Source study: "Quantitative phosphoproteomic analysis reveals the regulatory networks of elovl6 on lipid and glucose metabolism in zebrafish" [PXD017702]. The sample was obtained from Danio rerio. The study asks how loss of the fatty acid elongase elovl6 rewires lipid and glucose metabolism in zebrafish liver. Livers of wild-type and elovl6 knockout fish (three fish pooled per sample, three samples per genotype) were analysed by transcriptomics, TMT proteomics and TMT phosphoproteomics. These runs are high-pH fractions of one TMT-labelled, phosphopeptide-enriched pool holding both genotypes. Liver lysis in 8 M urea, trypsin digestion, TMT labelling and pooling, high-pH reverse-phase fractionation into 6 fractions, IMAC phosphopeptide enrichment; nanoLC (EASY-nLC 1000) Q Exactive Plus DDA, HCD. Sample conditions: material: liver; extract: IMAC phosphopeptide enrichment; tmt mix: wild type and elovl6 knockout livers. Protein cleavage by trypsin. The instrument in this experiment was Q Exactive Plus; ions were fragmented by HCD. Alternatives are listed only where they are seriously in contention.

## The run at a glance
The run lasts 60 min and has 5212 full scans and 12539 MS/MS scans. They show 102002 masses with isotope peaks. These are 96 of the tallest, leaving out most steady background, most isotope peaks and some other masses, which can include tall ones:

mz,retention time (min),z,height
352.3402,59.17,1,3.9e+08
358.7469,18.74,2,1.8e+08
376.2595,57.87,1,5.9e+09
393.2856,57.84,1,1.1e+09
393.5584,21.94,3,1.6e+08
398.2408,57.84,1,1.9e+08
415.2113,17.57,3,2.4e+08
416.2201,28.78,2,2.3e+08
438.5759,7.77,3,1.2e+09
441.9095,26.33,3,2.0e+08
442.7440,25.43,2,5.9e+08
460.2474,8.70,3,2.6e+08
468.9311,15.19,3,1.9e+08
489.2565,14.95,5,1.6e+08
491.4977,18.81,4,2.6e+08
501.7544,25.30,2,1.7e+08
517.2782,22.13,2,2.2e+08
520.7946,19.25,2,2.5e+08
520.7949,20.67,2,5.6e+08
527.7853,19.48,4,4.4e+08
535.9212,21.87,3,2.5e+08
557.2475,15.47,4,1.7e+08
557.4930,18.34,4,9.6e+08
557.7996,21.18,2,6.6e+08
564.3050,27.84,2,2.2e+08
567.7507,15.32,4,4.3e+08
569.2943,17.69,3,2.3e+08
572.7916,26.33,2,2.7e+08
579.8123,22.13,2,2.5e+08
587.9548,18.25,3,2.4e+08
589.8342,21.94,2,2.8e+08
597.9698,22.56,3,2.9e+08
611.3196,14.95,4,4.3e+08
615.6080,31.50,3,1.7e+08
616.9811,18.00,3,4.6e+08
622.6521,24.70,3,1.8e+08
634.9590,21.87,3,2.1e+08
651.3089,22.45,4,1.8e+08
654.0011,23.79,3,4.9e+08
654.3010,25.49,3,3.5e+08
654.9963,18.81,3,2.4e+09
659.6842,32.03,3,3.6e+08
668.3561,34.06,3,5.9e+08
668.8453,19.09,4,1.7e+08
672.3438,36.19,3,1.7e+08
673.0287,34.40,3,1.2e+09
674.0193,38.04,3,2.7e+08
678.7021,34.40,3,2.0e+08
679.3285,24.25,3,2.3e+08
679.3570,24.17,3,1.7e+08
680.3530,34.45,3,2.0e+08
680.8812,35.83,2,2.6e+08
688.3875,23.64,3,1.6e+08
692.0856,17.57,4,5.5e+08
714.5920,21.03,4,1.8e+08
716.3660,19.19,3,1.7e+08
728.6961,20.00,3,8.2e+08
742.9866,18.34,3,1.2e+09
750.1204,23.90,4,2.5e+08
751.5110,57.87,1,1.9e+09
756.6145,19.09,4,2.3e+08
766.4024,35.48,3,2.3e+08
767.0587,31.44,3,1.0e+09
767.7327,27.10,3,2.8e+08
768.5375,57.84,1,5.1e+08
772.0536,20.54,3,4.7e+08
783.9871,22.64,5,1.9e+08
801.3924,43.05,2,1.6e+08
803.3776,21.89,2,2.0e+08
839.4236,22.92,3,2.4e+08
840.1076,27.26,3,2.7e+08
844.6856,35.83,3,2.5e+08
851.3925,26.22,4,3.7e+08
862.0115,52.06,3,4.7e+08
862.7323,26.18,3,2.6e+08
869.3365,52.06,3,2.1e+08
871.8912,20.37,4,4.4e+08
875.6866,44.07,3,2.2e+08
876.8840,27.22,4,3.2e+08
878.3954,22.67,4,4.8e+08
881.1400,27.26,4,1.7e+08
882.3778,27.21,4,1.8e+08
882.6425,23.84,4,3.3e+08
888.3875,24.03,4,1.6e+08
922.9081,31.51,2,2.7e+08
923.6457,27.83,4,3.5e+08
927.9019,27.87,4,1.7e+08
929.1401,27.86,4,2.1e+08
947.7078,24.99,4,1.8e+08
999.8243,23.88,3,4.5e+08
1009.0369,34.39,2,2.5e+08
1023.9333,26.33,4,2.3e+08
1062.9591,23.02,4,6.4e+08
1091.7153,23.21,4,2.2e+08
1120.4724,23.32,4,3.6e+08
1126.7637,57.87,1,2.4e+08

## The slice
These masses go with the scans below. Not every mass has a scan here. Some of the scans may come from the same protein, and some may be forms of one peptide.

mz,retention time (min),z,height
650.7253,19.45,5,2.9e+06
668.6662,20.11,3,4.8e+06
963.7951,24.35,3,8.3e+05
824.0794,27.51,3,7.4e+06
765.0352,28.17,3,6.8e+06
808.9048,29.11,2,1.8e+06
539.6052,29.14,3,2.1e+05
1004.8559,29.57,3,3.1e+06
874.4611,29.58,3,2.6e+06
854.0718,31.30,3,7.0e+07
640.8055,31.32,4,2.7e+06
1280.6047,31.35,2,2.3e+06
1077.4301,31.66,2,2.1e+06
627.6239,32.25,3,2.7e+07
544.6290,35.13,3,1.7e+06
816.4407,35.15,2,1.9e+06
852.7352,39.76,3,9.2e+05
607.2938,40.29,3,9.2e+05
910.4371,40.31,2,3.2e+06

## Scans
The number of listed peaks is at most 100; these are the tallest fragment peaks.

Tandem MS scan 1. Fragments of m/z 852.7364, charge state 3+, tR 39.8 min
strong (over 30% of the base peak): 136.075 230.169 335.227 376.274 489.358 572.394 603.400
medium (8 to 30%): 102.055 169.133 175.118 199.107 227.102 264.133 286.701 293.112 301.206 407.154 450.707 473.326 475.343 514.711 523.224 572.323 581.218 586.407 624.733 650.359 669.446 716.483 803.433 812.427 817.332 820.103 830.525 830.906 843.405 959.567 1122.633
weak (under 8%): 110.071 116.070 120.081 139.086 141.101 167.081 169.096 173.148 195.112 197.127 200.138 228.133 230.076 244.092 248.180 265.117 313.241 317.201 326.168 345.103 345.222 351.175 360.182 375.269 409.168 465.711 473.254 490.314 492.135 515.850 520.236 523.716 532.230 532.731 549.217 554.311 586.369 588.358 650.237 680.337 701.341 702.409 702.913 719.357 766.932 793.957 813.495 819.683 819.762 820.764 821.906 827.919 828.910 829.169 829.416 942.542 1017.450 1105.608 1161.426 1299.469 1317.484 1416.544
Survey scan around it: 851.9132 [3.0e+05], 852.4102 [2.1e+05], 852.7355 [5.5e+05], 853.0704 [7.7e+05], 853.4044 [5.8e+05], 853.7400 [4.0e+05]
Best hit: (tmt)-SSS(ph)VM(ox)NDDSSVYENLNIK(tmt) [leaning]; or (tmt)-SS(ph)SVM(ox)NDDSSVYENLNIK(tmt) [doubtful]
From: Tyrosine-protein phosphatase non-receptor type 11b isoform X1 (ptpn11b, A0AC58IJ70)
Fragment annotation for the leading candidate: 376.274 [y1], 489.358 [y2], 603.400 [y3], 716.483 [y4], 830.525 [y5], 959.567 [y6], 1122.633 [y7], 317.201 [b1], 817.332 [b5], 1161.426 [b8], 586.369 [y3-NH3], 813.495 [y5-NH3], 942.542 [y6-NH3], 1105.608 [y7-NH3], 473.254 [b3-H3PO4], 572.323 [b4-H3PO4], 719.357 [b5-H3PO4], 1317.484 [b10-H2O], 1416.544 [b11-H2O], 345.103 [NDD internal], 407.154 [YEN internal], 492.135 [M(ox)NDD internal], 520.236 [YENL internal], 102.055 [E immonium], 136.075 [Y immonium], 230.169 [cleaved tag]

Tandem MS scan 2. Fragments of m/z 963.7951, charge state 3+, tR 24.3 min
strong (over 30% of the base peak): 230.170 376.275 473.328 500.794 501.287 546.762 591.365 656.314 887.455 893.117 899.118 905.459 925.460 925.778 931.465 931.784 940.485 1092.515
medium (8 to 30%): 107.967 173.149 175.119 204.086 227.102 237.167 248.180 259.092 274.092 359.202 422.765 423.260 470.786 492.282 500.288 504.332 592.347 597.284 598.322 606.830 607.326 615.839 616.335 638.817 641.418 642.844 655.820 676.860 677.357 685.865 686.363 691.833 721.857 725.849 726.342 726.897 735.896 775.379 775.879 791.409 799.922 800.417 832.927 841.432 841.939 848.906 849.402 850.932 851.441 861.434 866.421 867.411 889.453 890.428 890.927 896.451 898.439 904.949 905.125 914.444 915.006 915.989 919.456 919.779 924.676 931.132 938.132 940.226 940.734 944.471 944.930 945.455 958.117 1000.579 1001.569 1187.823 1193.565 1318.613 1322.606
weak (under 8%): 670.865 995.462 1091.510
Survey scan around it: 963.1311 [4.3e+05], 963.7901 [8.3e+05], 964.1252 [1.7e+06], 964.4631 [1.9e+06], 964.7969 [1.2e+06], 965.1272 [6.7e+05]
Best hit: (tmt)-K(tmt)QESS(ph)PDASVETPEC(cam)DSQK(tmt) [fairly confident]; or (tmt)-K(tmt)QES(ph)SPDASVETPEC(cam)DSQK(tmt) [doubtful]
From: Apoptotic chromatin condensation inducer 1b (acin1b, F1Q511)
Fragment annotation for the leading candidate: 376.275 [y1], 504.332 [y2], 591.365 [y3], 866.421 [y5], 995.462 [y6], 1092.515 [y7], 546.762 [y7++], 1193.565 [y8], 597.284 [y8++], 1322.606 [y9], 422.765 [b3++], 655.820 [b7++], 848.906 [b11++], 849.402 [y5-NH3], 1000.579 [b5-H3PO4], 500.794 [b5-H3PO4++], 606.830 [b7-H3PO4++], 685.865 [b9-H3PO4++], 725.849 [b9-H2O++], 726.342 [b9-NH3++], 775.379 [b10-H2O++], 775.879 [b10-NH3++], 799.922 [b11-H3PO4++], 890.428 [b12-H2O++], 890.927 [b12-NH3++], 931.132 [p-H3PO4+++], 958.117 [p-NH3+++], 230.170 [cleaved tag], 686.363 [b9-H3PO4++ isotope], 800.417 [b11-H3PO4++ isotope], 931.465 [p-H3PO4+++ isotope]

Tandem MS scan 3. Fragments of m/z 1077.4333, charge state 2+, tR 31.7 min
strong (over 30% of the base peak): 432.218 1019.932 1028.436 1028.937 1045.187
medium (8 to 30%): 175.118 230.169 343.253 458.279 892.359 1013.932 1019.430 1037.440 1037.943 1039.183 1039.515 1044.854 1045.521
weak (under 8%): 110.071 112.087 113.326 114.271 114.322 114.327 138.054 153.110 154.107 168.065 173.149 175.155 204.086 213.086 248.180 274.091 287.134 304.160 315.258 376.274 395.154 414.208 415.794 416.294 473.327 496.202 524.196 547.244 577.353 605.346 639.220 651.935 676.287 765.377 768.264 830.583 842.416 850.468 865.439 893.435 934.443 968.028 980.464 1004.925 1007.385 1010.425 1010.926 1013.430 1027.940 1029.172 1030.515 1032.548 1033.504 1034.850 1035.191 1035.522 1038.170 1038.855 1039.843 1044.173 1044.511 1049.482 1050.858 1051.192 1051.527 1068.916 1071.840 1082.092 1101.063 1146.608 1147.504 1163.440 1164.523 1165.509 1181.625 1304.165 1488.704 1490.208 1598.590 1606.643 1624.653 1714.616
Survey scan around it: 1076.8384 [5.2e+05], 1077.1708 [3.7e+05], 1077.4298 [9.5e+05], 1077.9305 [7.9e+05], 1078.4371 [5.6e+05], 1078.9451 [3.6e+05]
Best hit: (tmt)-IDFC(cam)QSS(ph)DSEEDGAER [fairly confident]; or (tmt)-IDFC(cam)QS(ph)SDSEEDGAER [doubtful]
From: Mediator of RNA polymerase II transcription subunit 17 (med17, Q08BY1)
Fragment annotation for the leading candidate: 175.118 [y1], 304.160 [y2], 432.218 [y4], 547.244 [y5], 676.287 [y6], 892.359 [y8], 1007.385 [y9], 343.253 [b1], 458.279 [b2], 605.346 [b3], 765.377 [b4], 893.435 [b5], 980.464 [b6], 287.134 [y2-NH3], 414.208 [y4-H2O], 1163.440 [y11-H3PO4], 1598.590 [y14-H3PO4], 1049.482 [b7-H3PO4], 1164.523 [b8-H3PO4], 1624.653 [b12-H3PO4], 315.258 [a1], 577.353 [a3], 865.439 [a5], 1028.436 [p-H3PO4++], 1068.916 [p-NH3++], 112.087 [R-NH3 immonium], 230.169 [cleaved tag], 1028.937 [p-H3PO4++ isotope]

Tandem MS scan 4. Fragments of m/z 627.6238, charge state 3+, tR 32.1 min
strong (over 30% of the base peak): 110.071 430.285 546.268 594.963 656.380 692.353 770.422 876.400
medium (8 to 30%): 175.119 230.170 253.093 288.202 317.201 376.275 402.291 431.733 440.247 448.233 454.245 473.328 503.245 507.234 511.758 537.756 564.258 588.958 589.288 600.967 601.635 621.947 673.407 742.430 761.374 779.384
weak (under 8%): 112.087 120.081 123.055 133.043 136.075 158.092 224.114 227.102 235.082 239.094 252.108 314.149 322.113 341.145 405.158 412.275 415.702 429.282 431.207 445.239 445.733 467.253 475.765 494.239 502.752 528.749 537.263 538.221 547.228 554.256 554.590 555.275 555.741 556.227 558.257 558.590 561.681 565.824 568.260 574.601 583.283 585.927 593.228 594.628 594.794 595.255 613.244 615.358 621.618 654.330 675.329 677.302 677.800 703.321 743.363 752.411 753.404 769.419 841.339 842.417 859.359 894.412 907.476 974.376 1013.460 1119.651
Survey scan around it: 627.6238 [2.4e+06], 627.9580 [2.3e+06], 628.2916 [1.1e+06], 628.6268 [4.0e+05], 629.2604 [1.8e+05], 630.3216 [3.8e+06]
Best hit: (tmt)-SIPENHDS(ph)PFC(cam)LR [confident]
From: DEP domain-containing MTOR-interacting protein (deptor, A0A8M2BKU4)
Fragment annotation: 175.119 [y1], 288.202 [y2], 448.233 [y3], 692.353 [y5], 859.359 [y6], 974.376 [y7], 556.227 [y8++], 613.244 [y9++], 317.201 [b1], 430.285 [b2], 656.380 [b4], 770.422 [b5], 907.476 [b6], 454.245 [b6++], 511.758 [b7++], 595.255 [b8++], 158.092 [y1-NH3], 431.207 [y3-NH3], 675.329 [y5-NH3], 761.374 [y6-H3PO4], 841.339 [y6-H2O], 876.400 [y7-H3PO4], 1013.460 [y8-H3PO4], 507.234 [y8-H3PO4++], 564.258 [y9-H3PO4++], 677.302 [y11-H3PO4++], 412.275 [b2-H2O], 752.411 [b5-H2O], 445.239 [b6-H2O++], 445.733 [b6-NH3++], 502.752 [b7-H2O++], 503.245 [b7-NH3++], 546.268 [b8-H3PO4++], 594.794 [b9-H3PO4++], 402.291 [a2], 742.430 [a5], 594.963 [p-H3PO4+++], 621.618 [p-H2O+++], 621.947 [p-NH3+++], 224.114 [NH-CO internal], 227.102 [PE internal], 252.108 [NH internal], 253.093 [HD internal], 341.145 [PEN internal], 405.158 [PFC(cam) internal], 593.228 [PENHD internal], 110.071 [H immonium], 112.087 [R-NH3 immonium], 120.081 [F immonium], 133.043 [C(cam) immonium], 230.170 [cleaved tag], 677.800 [y11-H3PO4++ isotope]

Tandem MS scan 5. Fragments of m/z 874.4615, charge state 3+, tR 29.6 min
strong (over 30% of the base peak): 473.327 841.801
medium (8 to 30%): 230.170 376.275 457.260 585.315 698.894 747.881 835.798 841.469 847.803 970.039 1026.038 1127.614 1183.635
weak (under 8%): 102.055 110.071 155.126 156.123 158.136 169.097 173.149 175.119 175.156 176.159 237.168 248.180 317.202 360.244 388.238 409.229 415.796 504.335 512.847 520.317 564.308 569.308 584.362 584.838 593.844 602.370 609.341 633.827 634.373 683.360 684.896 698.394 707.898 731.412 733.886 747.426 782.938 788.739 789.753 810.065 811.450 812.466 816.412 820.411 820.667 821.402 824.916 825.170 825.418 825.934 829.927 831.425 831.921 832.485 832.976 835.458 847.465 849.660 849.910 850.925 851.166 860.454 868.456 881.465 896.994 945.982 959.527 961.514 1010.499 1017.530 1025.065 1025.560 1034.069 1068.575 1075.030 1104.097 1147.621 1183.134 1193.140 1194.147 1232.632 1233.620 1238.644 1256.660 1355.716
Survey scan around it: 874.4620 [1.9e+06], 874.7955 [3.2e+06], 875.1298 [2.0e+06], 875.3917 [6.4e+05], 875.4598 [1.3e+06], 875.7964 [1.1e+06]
Best hit: (tmt)-SAS(ph)QPK(tmt)EVEPAVEEEPK(tmt) [confident]
From: Biorientation of chromosomes in cell division protein 1-like 1 isoform X1 (bod1l1, A0A8M3B8C2)
Fragment annotation: 376.275 [y1], 473.327 [y2], 237.168 [y2++], 602.370 [y3], 731.412 [y4], 860.454 [y5], 959.527 [y6], 1127.614 [y8], 564.308 [y8++], 1256.660 [y9], 1355.716 [y10], 970.039 [y13++], 1034.069 [y14++], 317.202 [b1], 388.238 [b2], 569.308 [b6++], 633.827 [b7++], 683.360 [b8++], 747.881 [b9++], 831.921 [b11++], 881.465 [b12++], 945.982 [b13++], 1010.499 [b14++], 1075.030 [b15++], 584.362 [y3-H2O], 1238.644 [y9-H2O], 733.886 [y11-H2O++], 1025.065 [y14-H2O++], 1025.560 [y14-NH3++], 1068.575 [y15-H3PO4++], 1104.097 [y16-H3PO4++], 457.260 [b3-H3PO4], 585.315 [b4-H3PO4], 520.317 [b6-H3PO4++], 584.838 [b7-H3PO4++], 634.373 [b8-H3PO4++], 698.894 [b9-H3PO4++], 747.426 [b10-H3PO4++], 782.938 [b11-H3PO4++], 896.994 [b13-H3PO4++], 961.514 [b14-H3PO4++], 1026.038 [b15-H3PO4++], 360.244 [a2], 841.801 [p-H3PO4+++], 868.456 [p-H2O+++], 169.097 [PA internal], 812.466 [PK(tmt)EVE internal], 102.055 [E immonium], 230.170 [cleaved tag]

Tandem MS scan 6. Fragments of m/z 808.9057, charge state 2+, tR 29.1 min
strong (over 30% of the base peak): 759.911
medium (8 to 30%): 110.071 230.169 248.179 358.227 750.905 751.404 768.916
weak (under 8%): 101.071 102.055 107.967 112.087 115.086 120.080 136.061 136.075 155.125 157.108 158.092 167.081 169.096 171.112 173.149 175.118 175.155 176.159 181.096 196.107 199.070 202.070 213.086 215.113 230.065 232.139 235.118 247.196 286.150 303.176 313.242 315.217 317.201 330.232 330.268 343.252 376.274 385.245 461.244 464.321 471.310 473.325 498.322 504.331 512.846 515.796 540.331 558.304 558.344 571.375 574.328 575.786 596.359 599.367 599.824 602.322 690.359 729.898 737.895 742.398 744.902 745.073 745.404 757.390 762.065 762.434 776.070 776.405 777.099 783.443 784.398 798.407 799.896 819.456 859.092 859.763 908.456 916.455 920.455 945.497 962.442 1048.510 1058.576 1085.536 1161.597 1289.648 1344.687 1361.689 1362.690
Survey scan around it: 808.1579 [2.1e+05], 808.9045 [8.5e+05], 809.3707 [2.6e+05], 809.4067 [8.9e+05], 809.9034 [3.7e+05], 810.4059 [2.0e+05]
Best hit: (tmt)-QLQYGGS(ph)LGTAGR [confident]
From: Toll-interacting protein (tollip, Q7ZV43)
Fragment annotation: 175.118 [y1], 232.139 [y2], 303.176 [y3], 461.244 [y5], 574.328 [y6], 358.227 [b1], 471.310 [b2], 599.367 [b3], 762.434 [b4], 819.456 [b5], 157.108 [y1-H2O], 158.092 [y1-NH3], 215.113 [y2-NH3], 286.150 [y3-NH3], 757.390 [y9-H3PO4], 920.455 [y10-H3PO4], 1048.510 [y11-H3PO4], 1161.597 [y12-H3PO4], 745.404 [b4-NH3], 945.497 [b7-H3PO4], 1058.576 [b8-H3PO4], 330.232 [a1], 571.375 [a3], 759.911 [p-H3PO4++], 799.896 [p-H2O++], 171.112 [LG internal], 101.071 [Q immonium], 112.087 [R-NH3 immonium], 136.075 [Y immonium], 230.169 [cleaved tag]

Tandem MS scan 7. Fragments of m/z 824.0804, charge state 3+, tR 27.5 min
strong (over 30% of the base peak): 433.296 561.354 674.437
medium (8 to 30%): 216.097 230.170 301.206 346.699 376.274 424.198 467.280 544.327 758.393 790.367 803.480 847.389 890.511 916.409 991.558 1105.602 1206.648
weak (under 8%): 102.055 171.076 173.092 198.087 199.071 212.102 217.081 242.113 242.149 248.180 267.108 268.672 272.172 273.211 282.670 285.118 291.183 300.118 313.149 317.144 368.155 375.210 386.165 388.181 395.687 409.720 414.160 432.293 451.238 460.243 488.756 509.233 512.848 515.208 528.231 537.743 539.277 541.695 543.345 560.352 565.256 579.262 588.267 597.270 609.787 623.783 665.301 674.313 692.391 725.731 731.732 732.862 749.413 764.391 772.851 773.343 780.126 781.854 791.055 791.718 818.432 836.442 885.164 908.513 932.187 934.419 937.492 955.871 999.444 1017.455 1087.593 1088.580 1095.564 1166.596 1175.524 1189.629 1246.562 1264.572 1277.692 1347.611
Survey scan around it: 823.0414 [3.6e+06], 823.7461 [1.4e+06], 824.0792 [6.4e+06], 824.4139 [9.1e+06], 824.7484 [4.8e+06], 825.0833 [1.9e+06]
Best hit: (tmt)-APS(ph)PQGSTGTATNTSELQGK(tmt) [confident]
From: polynucleotide adenylyltransferase (papola, A0A8M2B770)
Fragment annotation: 376.274 [y1], 433.296 [y2], 561.354 [y3], 674.437 [y4], 803.480 [y5], 890.511 [y6], 991.558 [y7], 1105.602 [y8], 1206.648 [y9], 1277.692 [y10], 301.206 [b1], 565.256 [b3], 790.367 [b5], 847.389 [b6], 934.419 [b7], 1264.572 [b11], 543.345 [y3-H2O], 544.327 [y3-NH3], 1087.593 [y8-H2O], 1088.580 [y8-NH3], 1189.629 [y9-NH3], 467.280 [b3-H3PO4], 692.391 [b5-H3PO4], 773.343 [b5-NH3], 749.413 [b6-H3PO4], 836.442 [b7-H3PO4], 916.409 [b7-H2O], 937.492 [b8-H3PO4], 1017.455 [b8-H2O], 1095.564 [b10-H3PO4], 1175.524 [b10-H2O], 1166.596 [b11-H3PO4], 1246.562 [b11-H2O], 1347.611 [b12-H2O], 273.211 [a1], 173.092 [TA internal], 198.087 [TN-H2O internal], 199.071 [SE-H2O internal], 216.097 [TN internal], 217.081 [SE internal], 242.149 [LQ internal], 317.144 [TNT internal], 388.181 [TATN internal], 102.055 [E immonium], 230.170 [cleaved tag]

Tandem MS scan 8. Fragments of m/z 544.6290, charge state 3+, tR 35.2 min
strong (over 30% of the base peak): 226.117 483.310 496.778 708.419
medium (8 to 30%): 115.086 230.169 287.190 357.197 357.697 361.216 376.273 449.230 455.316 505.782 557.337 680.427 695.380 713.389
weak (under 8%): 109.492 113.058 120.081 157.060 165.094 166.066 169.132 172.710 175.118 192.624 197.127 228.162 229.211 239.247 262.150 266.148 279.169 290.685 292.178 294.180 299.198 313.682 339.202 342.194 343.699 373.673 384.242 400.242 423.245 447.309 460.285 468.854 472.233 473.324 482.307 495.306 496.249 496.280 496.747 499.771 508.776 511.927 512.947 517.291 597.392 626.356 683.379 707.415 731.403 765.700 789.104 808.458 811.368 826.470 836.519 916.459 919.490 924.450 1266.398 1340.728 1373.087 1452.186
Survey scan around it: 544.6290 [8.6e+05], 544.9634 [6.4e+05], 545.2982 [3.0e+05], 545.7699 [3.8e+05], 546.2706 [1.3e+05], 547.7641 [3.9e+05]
Best hit: (tmt)-GPVPQLSS(ph)PVVSR [confident]
From: Multiple PDZ domain protein isoform X1 (mpdz, A0AC58G1X8)
Fragment annotation: 175.118 [y1], 262.150 [y2], 361.216 [y3], 460.285 [y4], 557.337 [y5], 279.169 [y5++], 811.368 [y7], 924.450 [y8], 449.230 [y12+++], 287.190 [b1], 384.242 [b2], 483.310 [b3], 708.419 [b5], 626.356 [y6-H3PO4], 313.682 [y6-H3PO4++], 713.389 [y7-H3PO4], 357.197 [y7-H3PO4++], 826.470 [y8-H3PO4], 455.316 [a3], 680.427 [a5], 169.132 [PV-CO internal], 197.127 [PV internal], 226.117 [PQ internal], 294.180 [PVP internal], 339.202 [PQL internal], 230.169 [cleaved tag]

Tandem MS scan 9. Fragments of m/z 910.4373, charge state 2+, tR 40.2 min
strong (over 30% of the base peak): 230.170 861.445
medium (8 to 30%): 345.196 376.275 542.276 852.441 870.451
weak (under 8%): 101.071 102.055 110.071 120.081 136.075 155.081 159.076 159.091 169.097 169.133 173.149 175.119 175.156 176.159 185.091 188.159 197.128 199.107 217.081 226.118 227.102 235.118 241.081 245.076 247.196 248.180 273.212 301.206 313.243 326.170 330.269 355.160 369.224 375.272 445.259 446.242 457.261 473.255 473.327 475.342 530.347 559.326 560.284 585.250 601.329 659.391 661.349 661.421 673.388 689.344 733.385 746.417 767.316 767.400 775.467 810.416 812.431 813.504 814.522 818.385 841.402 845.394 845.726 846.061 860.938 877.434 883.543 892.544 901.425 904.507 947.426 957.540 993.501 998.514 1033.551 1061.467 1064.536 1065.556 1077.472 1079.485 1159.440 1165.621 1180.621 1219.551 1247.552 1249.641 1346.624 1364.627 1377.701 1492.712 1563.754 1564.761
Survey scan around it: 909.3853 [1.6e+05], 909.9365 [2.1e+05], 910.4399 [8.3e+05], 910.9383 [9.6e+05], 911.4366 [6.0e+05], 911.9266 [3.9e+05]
Best hit: (tmt)-DQS(ph)FEENWVK(tmt) [confident]
From: Synaptotagmin-like protein 1 (si:ch211-266g18.6, A0A8M2BH78)
Fragment annotation: 376.275 [y1], 475.342 [y2], 661.421 [y3], 775.467 [y4], 904.507 [y5], 1033.551 [y6], 1180.621 [y7], 345.196 [b1], 473.255 [b2], 1159.440 [b7], 1249.641 [y8-H3PO4], 1377.701 [y9-H3PO4], 542.276 [b3-H3PO4], 689.344 [b4-H3PO4], 818.385 [b5-H3PO4], 947.426 [b6-H3PO4], 1061.467 [b7-H3PO4], 1247.552 [b8-H3PO4], 1346.624 [b9-H3PO4], 445.259 [a2], 861.445 [p-H3PO4++], 901.425 [p-H2O++], 101.071 [Q immonium], 102.055 [E immonium], 120.081 [F immonium], 159.091 [W immonium], 230.170 [cleaved tag]

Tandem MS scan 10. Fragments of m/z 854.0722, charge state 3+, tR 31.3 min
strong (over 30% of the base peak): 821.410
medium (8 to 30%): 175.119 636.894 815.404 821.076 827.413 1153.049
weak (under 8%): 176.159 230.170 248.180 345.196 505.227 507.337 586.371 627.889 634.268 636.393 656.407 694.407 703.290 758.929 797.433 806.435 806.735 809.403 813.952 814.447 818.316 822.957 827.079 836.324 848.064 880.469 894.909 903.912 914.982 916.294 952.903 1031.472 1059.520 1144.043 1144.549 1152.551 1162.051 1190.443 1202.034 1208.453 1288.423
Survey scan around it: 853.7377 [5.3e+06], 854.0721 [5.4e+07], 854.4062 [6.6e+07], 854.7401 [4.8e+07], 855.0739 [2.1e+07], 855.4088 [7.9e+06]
Best hit: (tmt)-DC(cam)ES(ph)DQEDTGTK(tmt)PASLLR [confident]
From: Death-associated protein kinase 2 (si:dkey-240h12.4, A0A8M9PBF2)
Fragment annotation: 175.119 [y1], 656.407 [y6], 507.337 [y7++], 586.371 [y9++], 636.894 [y10++], 694.407 [y11++], 758.929 [y12++], 822.957 [y13++], 880.469 [y14++], 345.196 [b1], 505.227 [b2], 634.268 [b3], 916.294 [b5], 1288.423 [b8], 952.903 [b12++], 627.889 [y10-H2O++], 813.952 [y13-H2O++], 814.447 [y13-NH3++], 914.982 [y15-H3PO4++], 1059.520 [y17-H3PO4++], 703.290 [b4-H3PO4], 818.316 [b5-H3PO4], 1190.443 [b8-H3PO4], 903.912 [b12-H3PO4++], 1031.472 [b15-H3PO4++], 1144.549 [b17-H3PO4++], 821.410 [p-H3PO4+++], 848.064 [p-H2O+++], 230.170 [cleaved tag]

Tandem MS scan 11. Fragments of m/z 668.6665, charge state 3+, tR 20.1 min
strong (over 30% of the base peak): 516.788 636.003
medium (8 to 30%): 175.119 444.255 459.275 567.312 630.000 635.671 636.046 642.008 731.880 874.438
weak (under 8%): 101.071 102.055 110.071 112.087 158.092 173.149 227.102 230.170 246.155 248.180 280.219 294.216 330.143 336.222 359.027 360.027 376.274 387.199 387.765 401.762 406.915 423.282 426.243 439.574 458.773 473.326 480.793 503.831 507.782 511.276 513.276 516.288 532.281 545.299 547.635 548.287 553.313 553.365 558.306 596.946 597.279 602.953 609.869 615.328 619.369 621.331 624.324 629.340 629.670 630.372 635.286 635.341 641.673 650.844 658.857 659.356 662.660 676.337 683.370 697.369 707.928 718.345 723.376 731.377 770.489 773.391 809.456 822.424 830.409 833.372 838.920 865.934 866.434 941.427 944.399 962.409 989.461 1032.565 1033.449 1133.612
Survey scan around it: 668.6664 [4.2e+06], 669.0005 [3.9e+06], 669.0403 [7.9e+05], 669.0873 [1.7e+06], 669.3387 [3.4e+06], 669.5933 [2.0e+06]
Best hit: (tmt)-K(tmt)NTDDTPYS(ph)PTAR [confident]
From: Lysine-specific demethylase phf2 (phf2, Q6P949)
Fragment annotation: 175.119 [y1], 246.155 [y2], 444.255 [y4], 294.216 [b1++], 401.762 [b3++], 459.275 [b4++], 1032.565 [b5], 516.788 [b5++], 1133.612 [b6], 567.312 [b6++], 697.369 [b8++], 158.092 [y1-NH3], 426.243 [y4-H2O], 513.276 [y5-H3PO4], 676.337 [y6-H3PO4], 773.391 [y7-H3PO4], 387.199 [y7-H3PO4++], 874.438 [y8-H3PO4], 989.461 [y9-H3PO4], 507.782 [b5-H2O++], 558.306 [b6-H2O++], 731.880 [b9-H3PO4++], 636.003 [p-H3PO4+++], 662.660 [p-H2O+++], 112.087 [R-NH3 immonium], 230.170 [cleaved tag]

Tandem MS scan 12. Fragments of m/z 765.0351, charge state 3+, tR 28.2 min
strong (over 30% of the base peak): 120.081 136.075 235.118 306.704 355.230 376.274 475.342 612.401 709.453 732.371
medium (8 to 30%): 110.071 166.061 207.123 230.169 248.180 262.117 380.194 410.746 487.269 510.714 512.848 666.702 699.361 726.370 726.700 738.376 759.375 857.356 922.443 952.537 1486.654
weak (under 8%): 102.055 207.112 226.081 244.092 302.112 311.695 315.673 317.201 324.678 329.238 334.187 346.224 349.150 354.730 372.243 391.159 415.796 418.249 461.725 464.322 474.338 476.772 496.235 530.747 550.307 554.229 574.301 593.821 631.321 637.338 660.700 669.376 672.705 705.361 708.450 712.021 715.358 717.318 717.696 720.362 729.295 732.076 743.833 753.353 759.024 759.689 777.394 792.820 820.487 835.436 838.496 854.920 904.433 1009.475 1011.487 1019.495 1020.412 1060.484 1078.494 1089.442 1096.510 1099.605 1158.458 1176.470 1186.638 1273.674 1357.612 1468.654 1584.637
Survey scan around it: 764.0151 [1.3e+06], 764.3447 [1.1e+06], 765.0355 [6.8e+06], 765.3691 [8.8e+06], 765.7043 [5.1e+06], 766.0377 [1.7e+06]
Best hit: (tmt)-STS(ph)SGQYSSFNEPHVK(tmt) [fairly confident]; or (tmt)-STSS(ph)GQYSSFNEPHVK(tmt) [doubtful]
From: SLIT-ROBO Rho GTPase-activating protein 1 (srgap1a, A0A8M6Z228)
Fragment annotation for the leading candidate: 376.274 [y1], 475.342 [y2], 612.401 [y3], 306.704 [y3++], 709.453 [y4], 355.230 [y4++], 838.496 [y5], 952.537 [y6], 476.772 [y6++], 1099.605 [y7], 550.307 [y7++], 1186.638 [y8], 593.821 [y8++], 1273.674 [y9], 637.338 [y9++], 854.920 [y13++], 317.201 [b1], 418.249 [b2], 729.295 [b5], 857.356 [b6], 1020.412 [b7], 1584.637 [b12], 820.487 [y5-H2O], 410.746 [y5-H2O++], 487.269 [b3-H3PO4], 574.301 [b4-H3PO4], 631.321 [b5-H3PO4], 759.375 [b6-H3PO4], 922.443 [b7-H3PO4], 1009.475 [b8-H3PO4], 1089.442 [b8-H2O], 1096.510 [b9-H3PO4], 1176.470 [b9-H2O], 1357.612 [b11-H3PO4], 1486.654 [b12-H3PO4], 732.371 [p-H3PO4+++], 759.024 [p-H2O+++], 207.123 [PH-CO internal], 226.081 [NE-H2O internal], 235.118 [PH internal], 244.092 [NE internal], 262.117 [FN internal], 334.187 [PHV internal], 349.150 [GQY internal], 391.159 [FNE internal], 102.055 [E immonium], 110.071 [H immonium], 120.081 [F immonium], 136.075 [Y immonium], 230.169 [cleaved tag]

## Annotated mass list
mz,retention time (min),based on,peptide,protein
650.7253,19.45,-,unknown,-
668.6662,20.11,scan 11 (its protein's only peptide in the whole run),(tmt)-K(tmt)NTDDTPYS(ph)PTAR,phf2 (rests on one peptide)
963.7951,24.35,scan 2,(tmt)-K(tmt)QESS(ph)PDASVETPEC(cam)DSQK(tmt) (site uncertain),acin1b
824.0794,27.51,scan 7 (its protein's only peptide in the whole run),(tmt)-APS(ph)PQGSTGTATNTSELQGK(tmt),papola (rests on one peptide)
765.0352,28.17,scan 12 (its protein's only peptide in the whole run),(tmt)-STS(ph)SGQYSSFNEPHVK(tmt) (site uncertain),srgap1a (rests on one peptide)
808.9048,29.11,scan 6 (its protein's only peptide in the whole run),(tmt)-QLQYGGS(ph)LGTAGR,tollip (rests on one peptide)
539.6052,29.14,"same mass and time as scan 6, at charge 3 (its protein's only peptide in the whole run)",(tmt)-QLQYGGS(ph)LGTAGR,tollip (rests on one peptide)
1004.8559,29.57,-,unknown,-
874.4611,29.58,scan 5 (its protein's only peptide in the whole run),(tmt)-SAS(ph)QPK(tmt)EVEPAVEEEPK(tmt),bod1l1 (rests on one peptide)
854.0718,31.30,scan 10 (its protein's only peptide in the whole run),(tmt)-DC(cam)ES(ph)DQEDTGTK(tmt)PASLLR,si:dkey-240h12.4 (rests on one peptide)
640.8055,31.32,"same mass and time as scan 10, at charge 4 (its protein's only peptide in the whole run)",(tmt)-DC(cam)ES(ph)DQEDTGTK(tmt)PASLLR,si:dkey-240h12.4 (rests on one peptide)
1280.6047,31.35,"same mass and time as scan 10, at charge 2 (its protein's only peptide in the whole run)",(tmt)-DC(cam)ES(ph)DQEDTGTK(tmt)PASLLR,si:dkey-240h12.4 (rests on one peptide)
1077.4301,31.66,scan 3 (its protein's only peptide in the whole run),(tmt)-IDFC(cam)QSS(ph)DSEEDGAER (site uncertain),med17 (rests on one peptide)
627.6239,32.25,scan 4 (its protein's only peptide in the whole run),(tmt)-SIPENHDS(ph)PFC(cam)LR,deptor (rests on one peptide)
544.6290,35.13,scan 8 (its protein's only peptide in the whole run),(tmt)-GPVPQLSS(ph)PVVSR,mpdz (rests on one peptide)
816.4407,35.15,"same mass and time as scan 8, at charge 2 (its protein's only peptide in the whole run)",(tmt)-GPVPQLSS(ph)PVVSR,mpdz (rests on one peptide)
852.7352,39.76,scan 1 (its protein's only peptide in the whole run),(tmt)-SSS(ph)VM(ox)NDDSSVYENLNIK(tmt) (site uncertain),ptpn11b (rests on one peptide)
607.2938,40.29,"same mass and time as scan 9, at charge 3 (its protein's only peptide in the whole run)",(tmt)-DQS(ph)FEENWVK(tmt),si:ch211-266g18.6 (rests on one peptide)
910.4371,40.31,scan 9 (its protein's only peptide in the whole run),(tmt)-DQS(ph)FEENWVK(tmt),si:ch211-266g18.6 (rests on one peptide)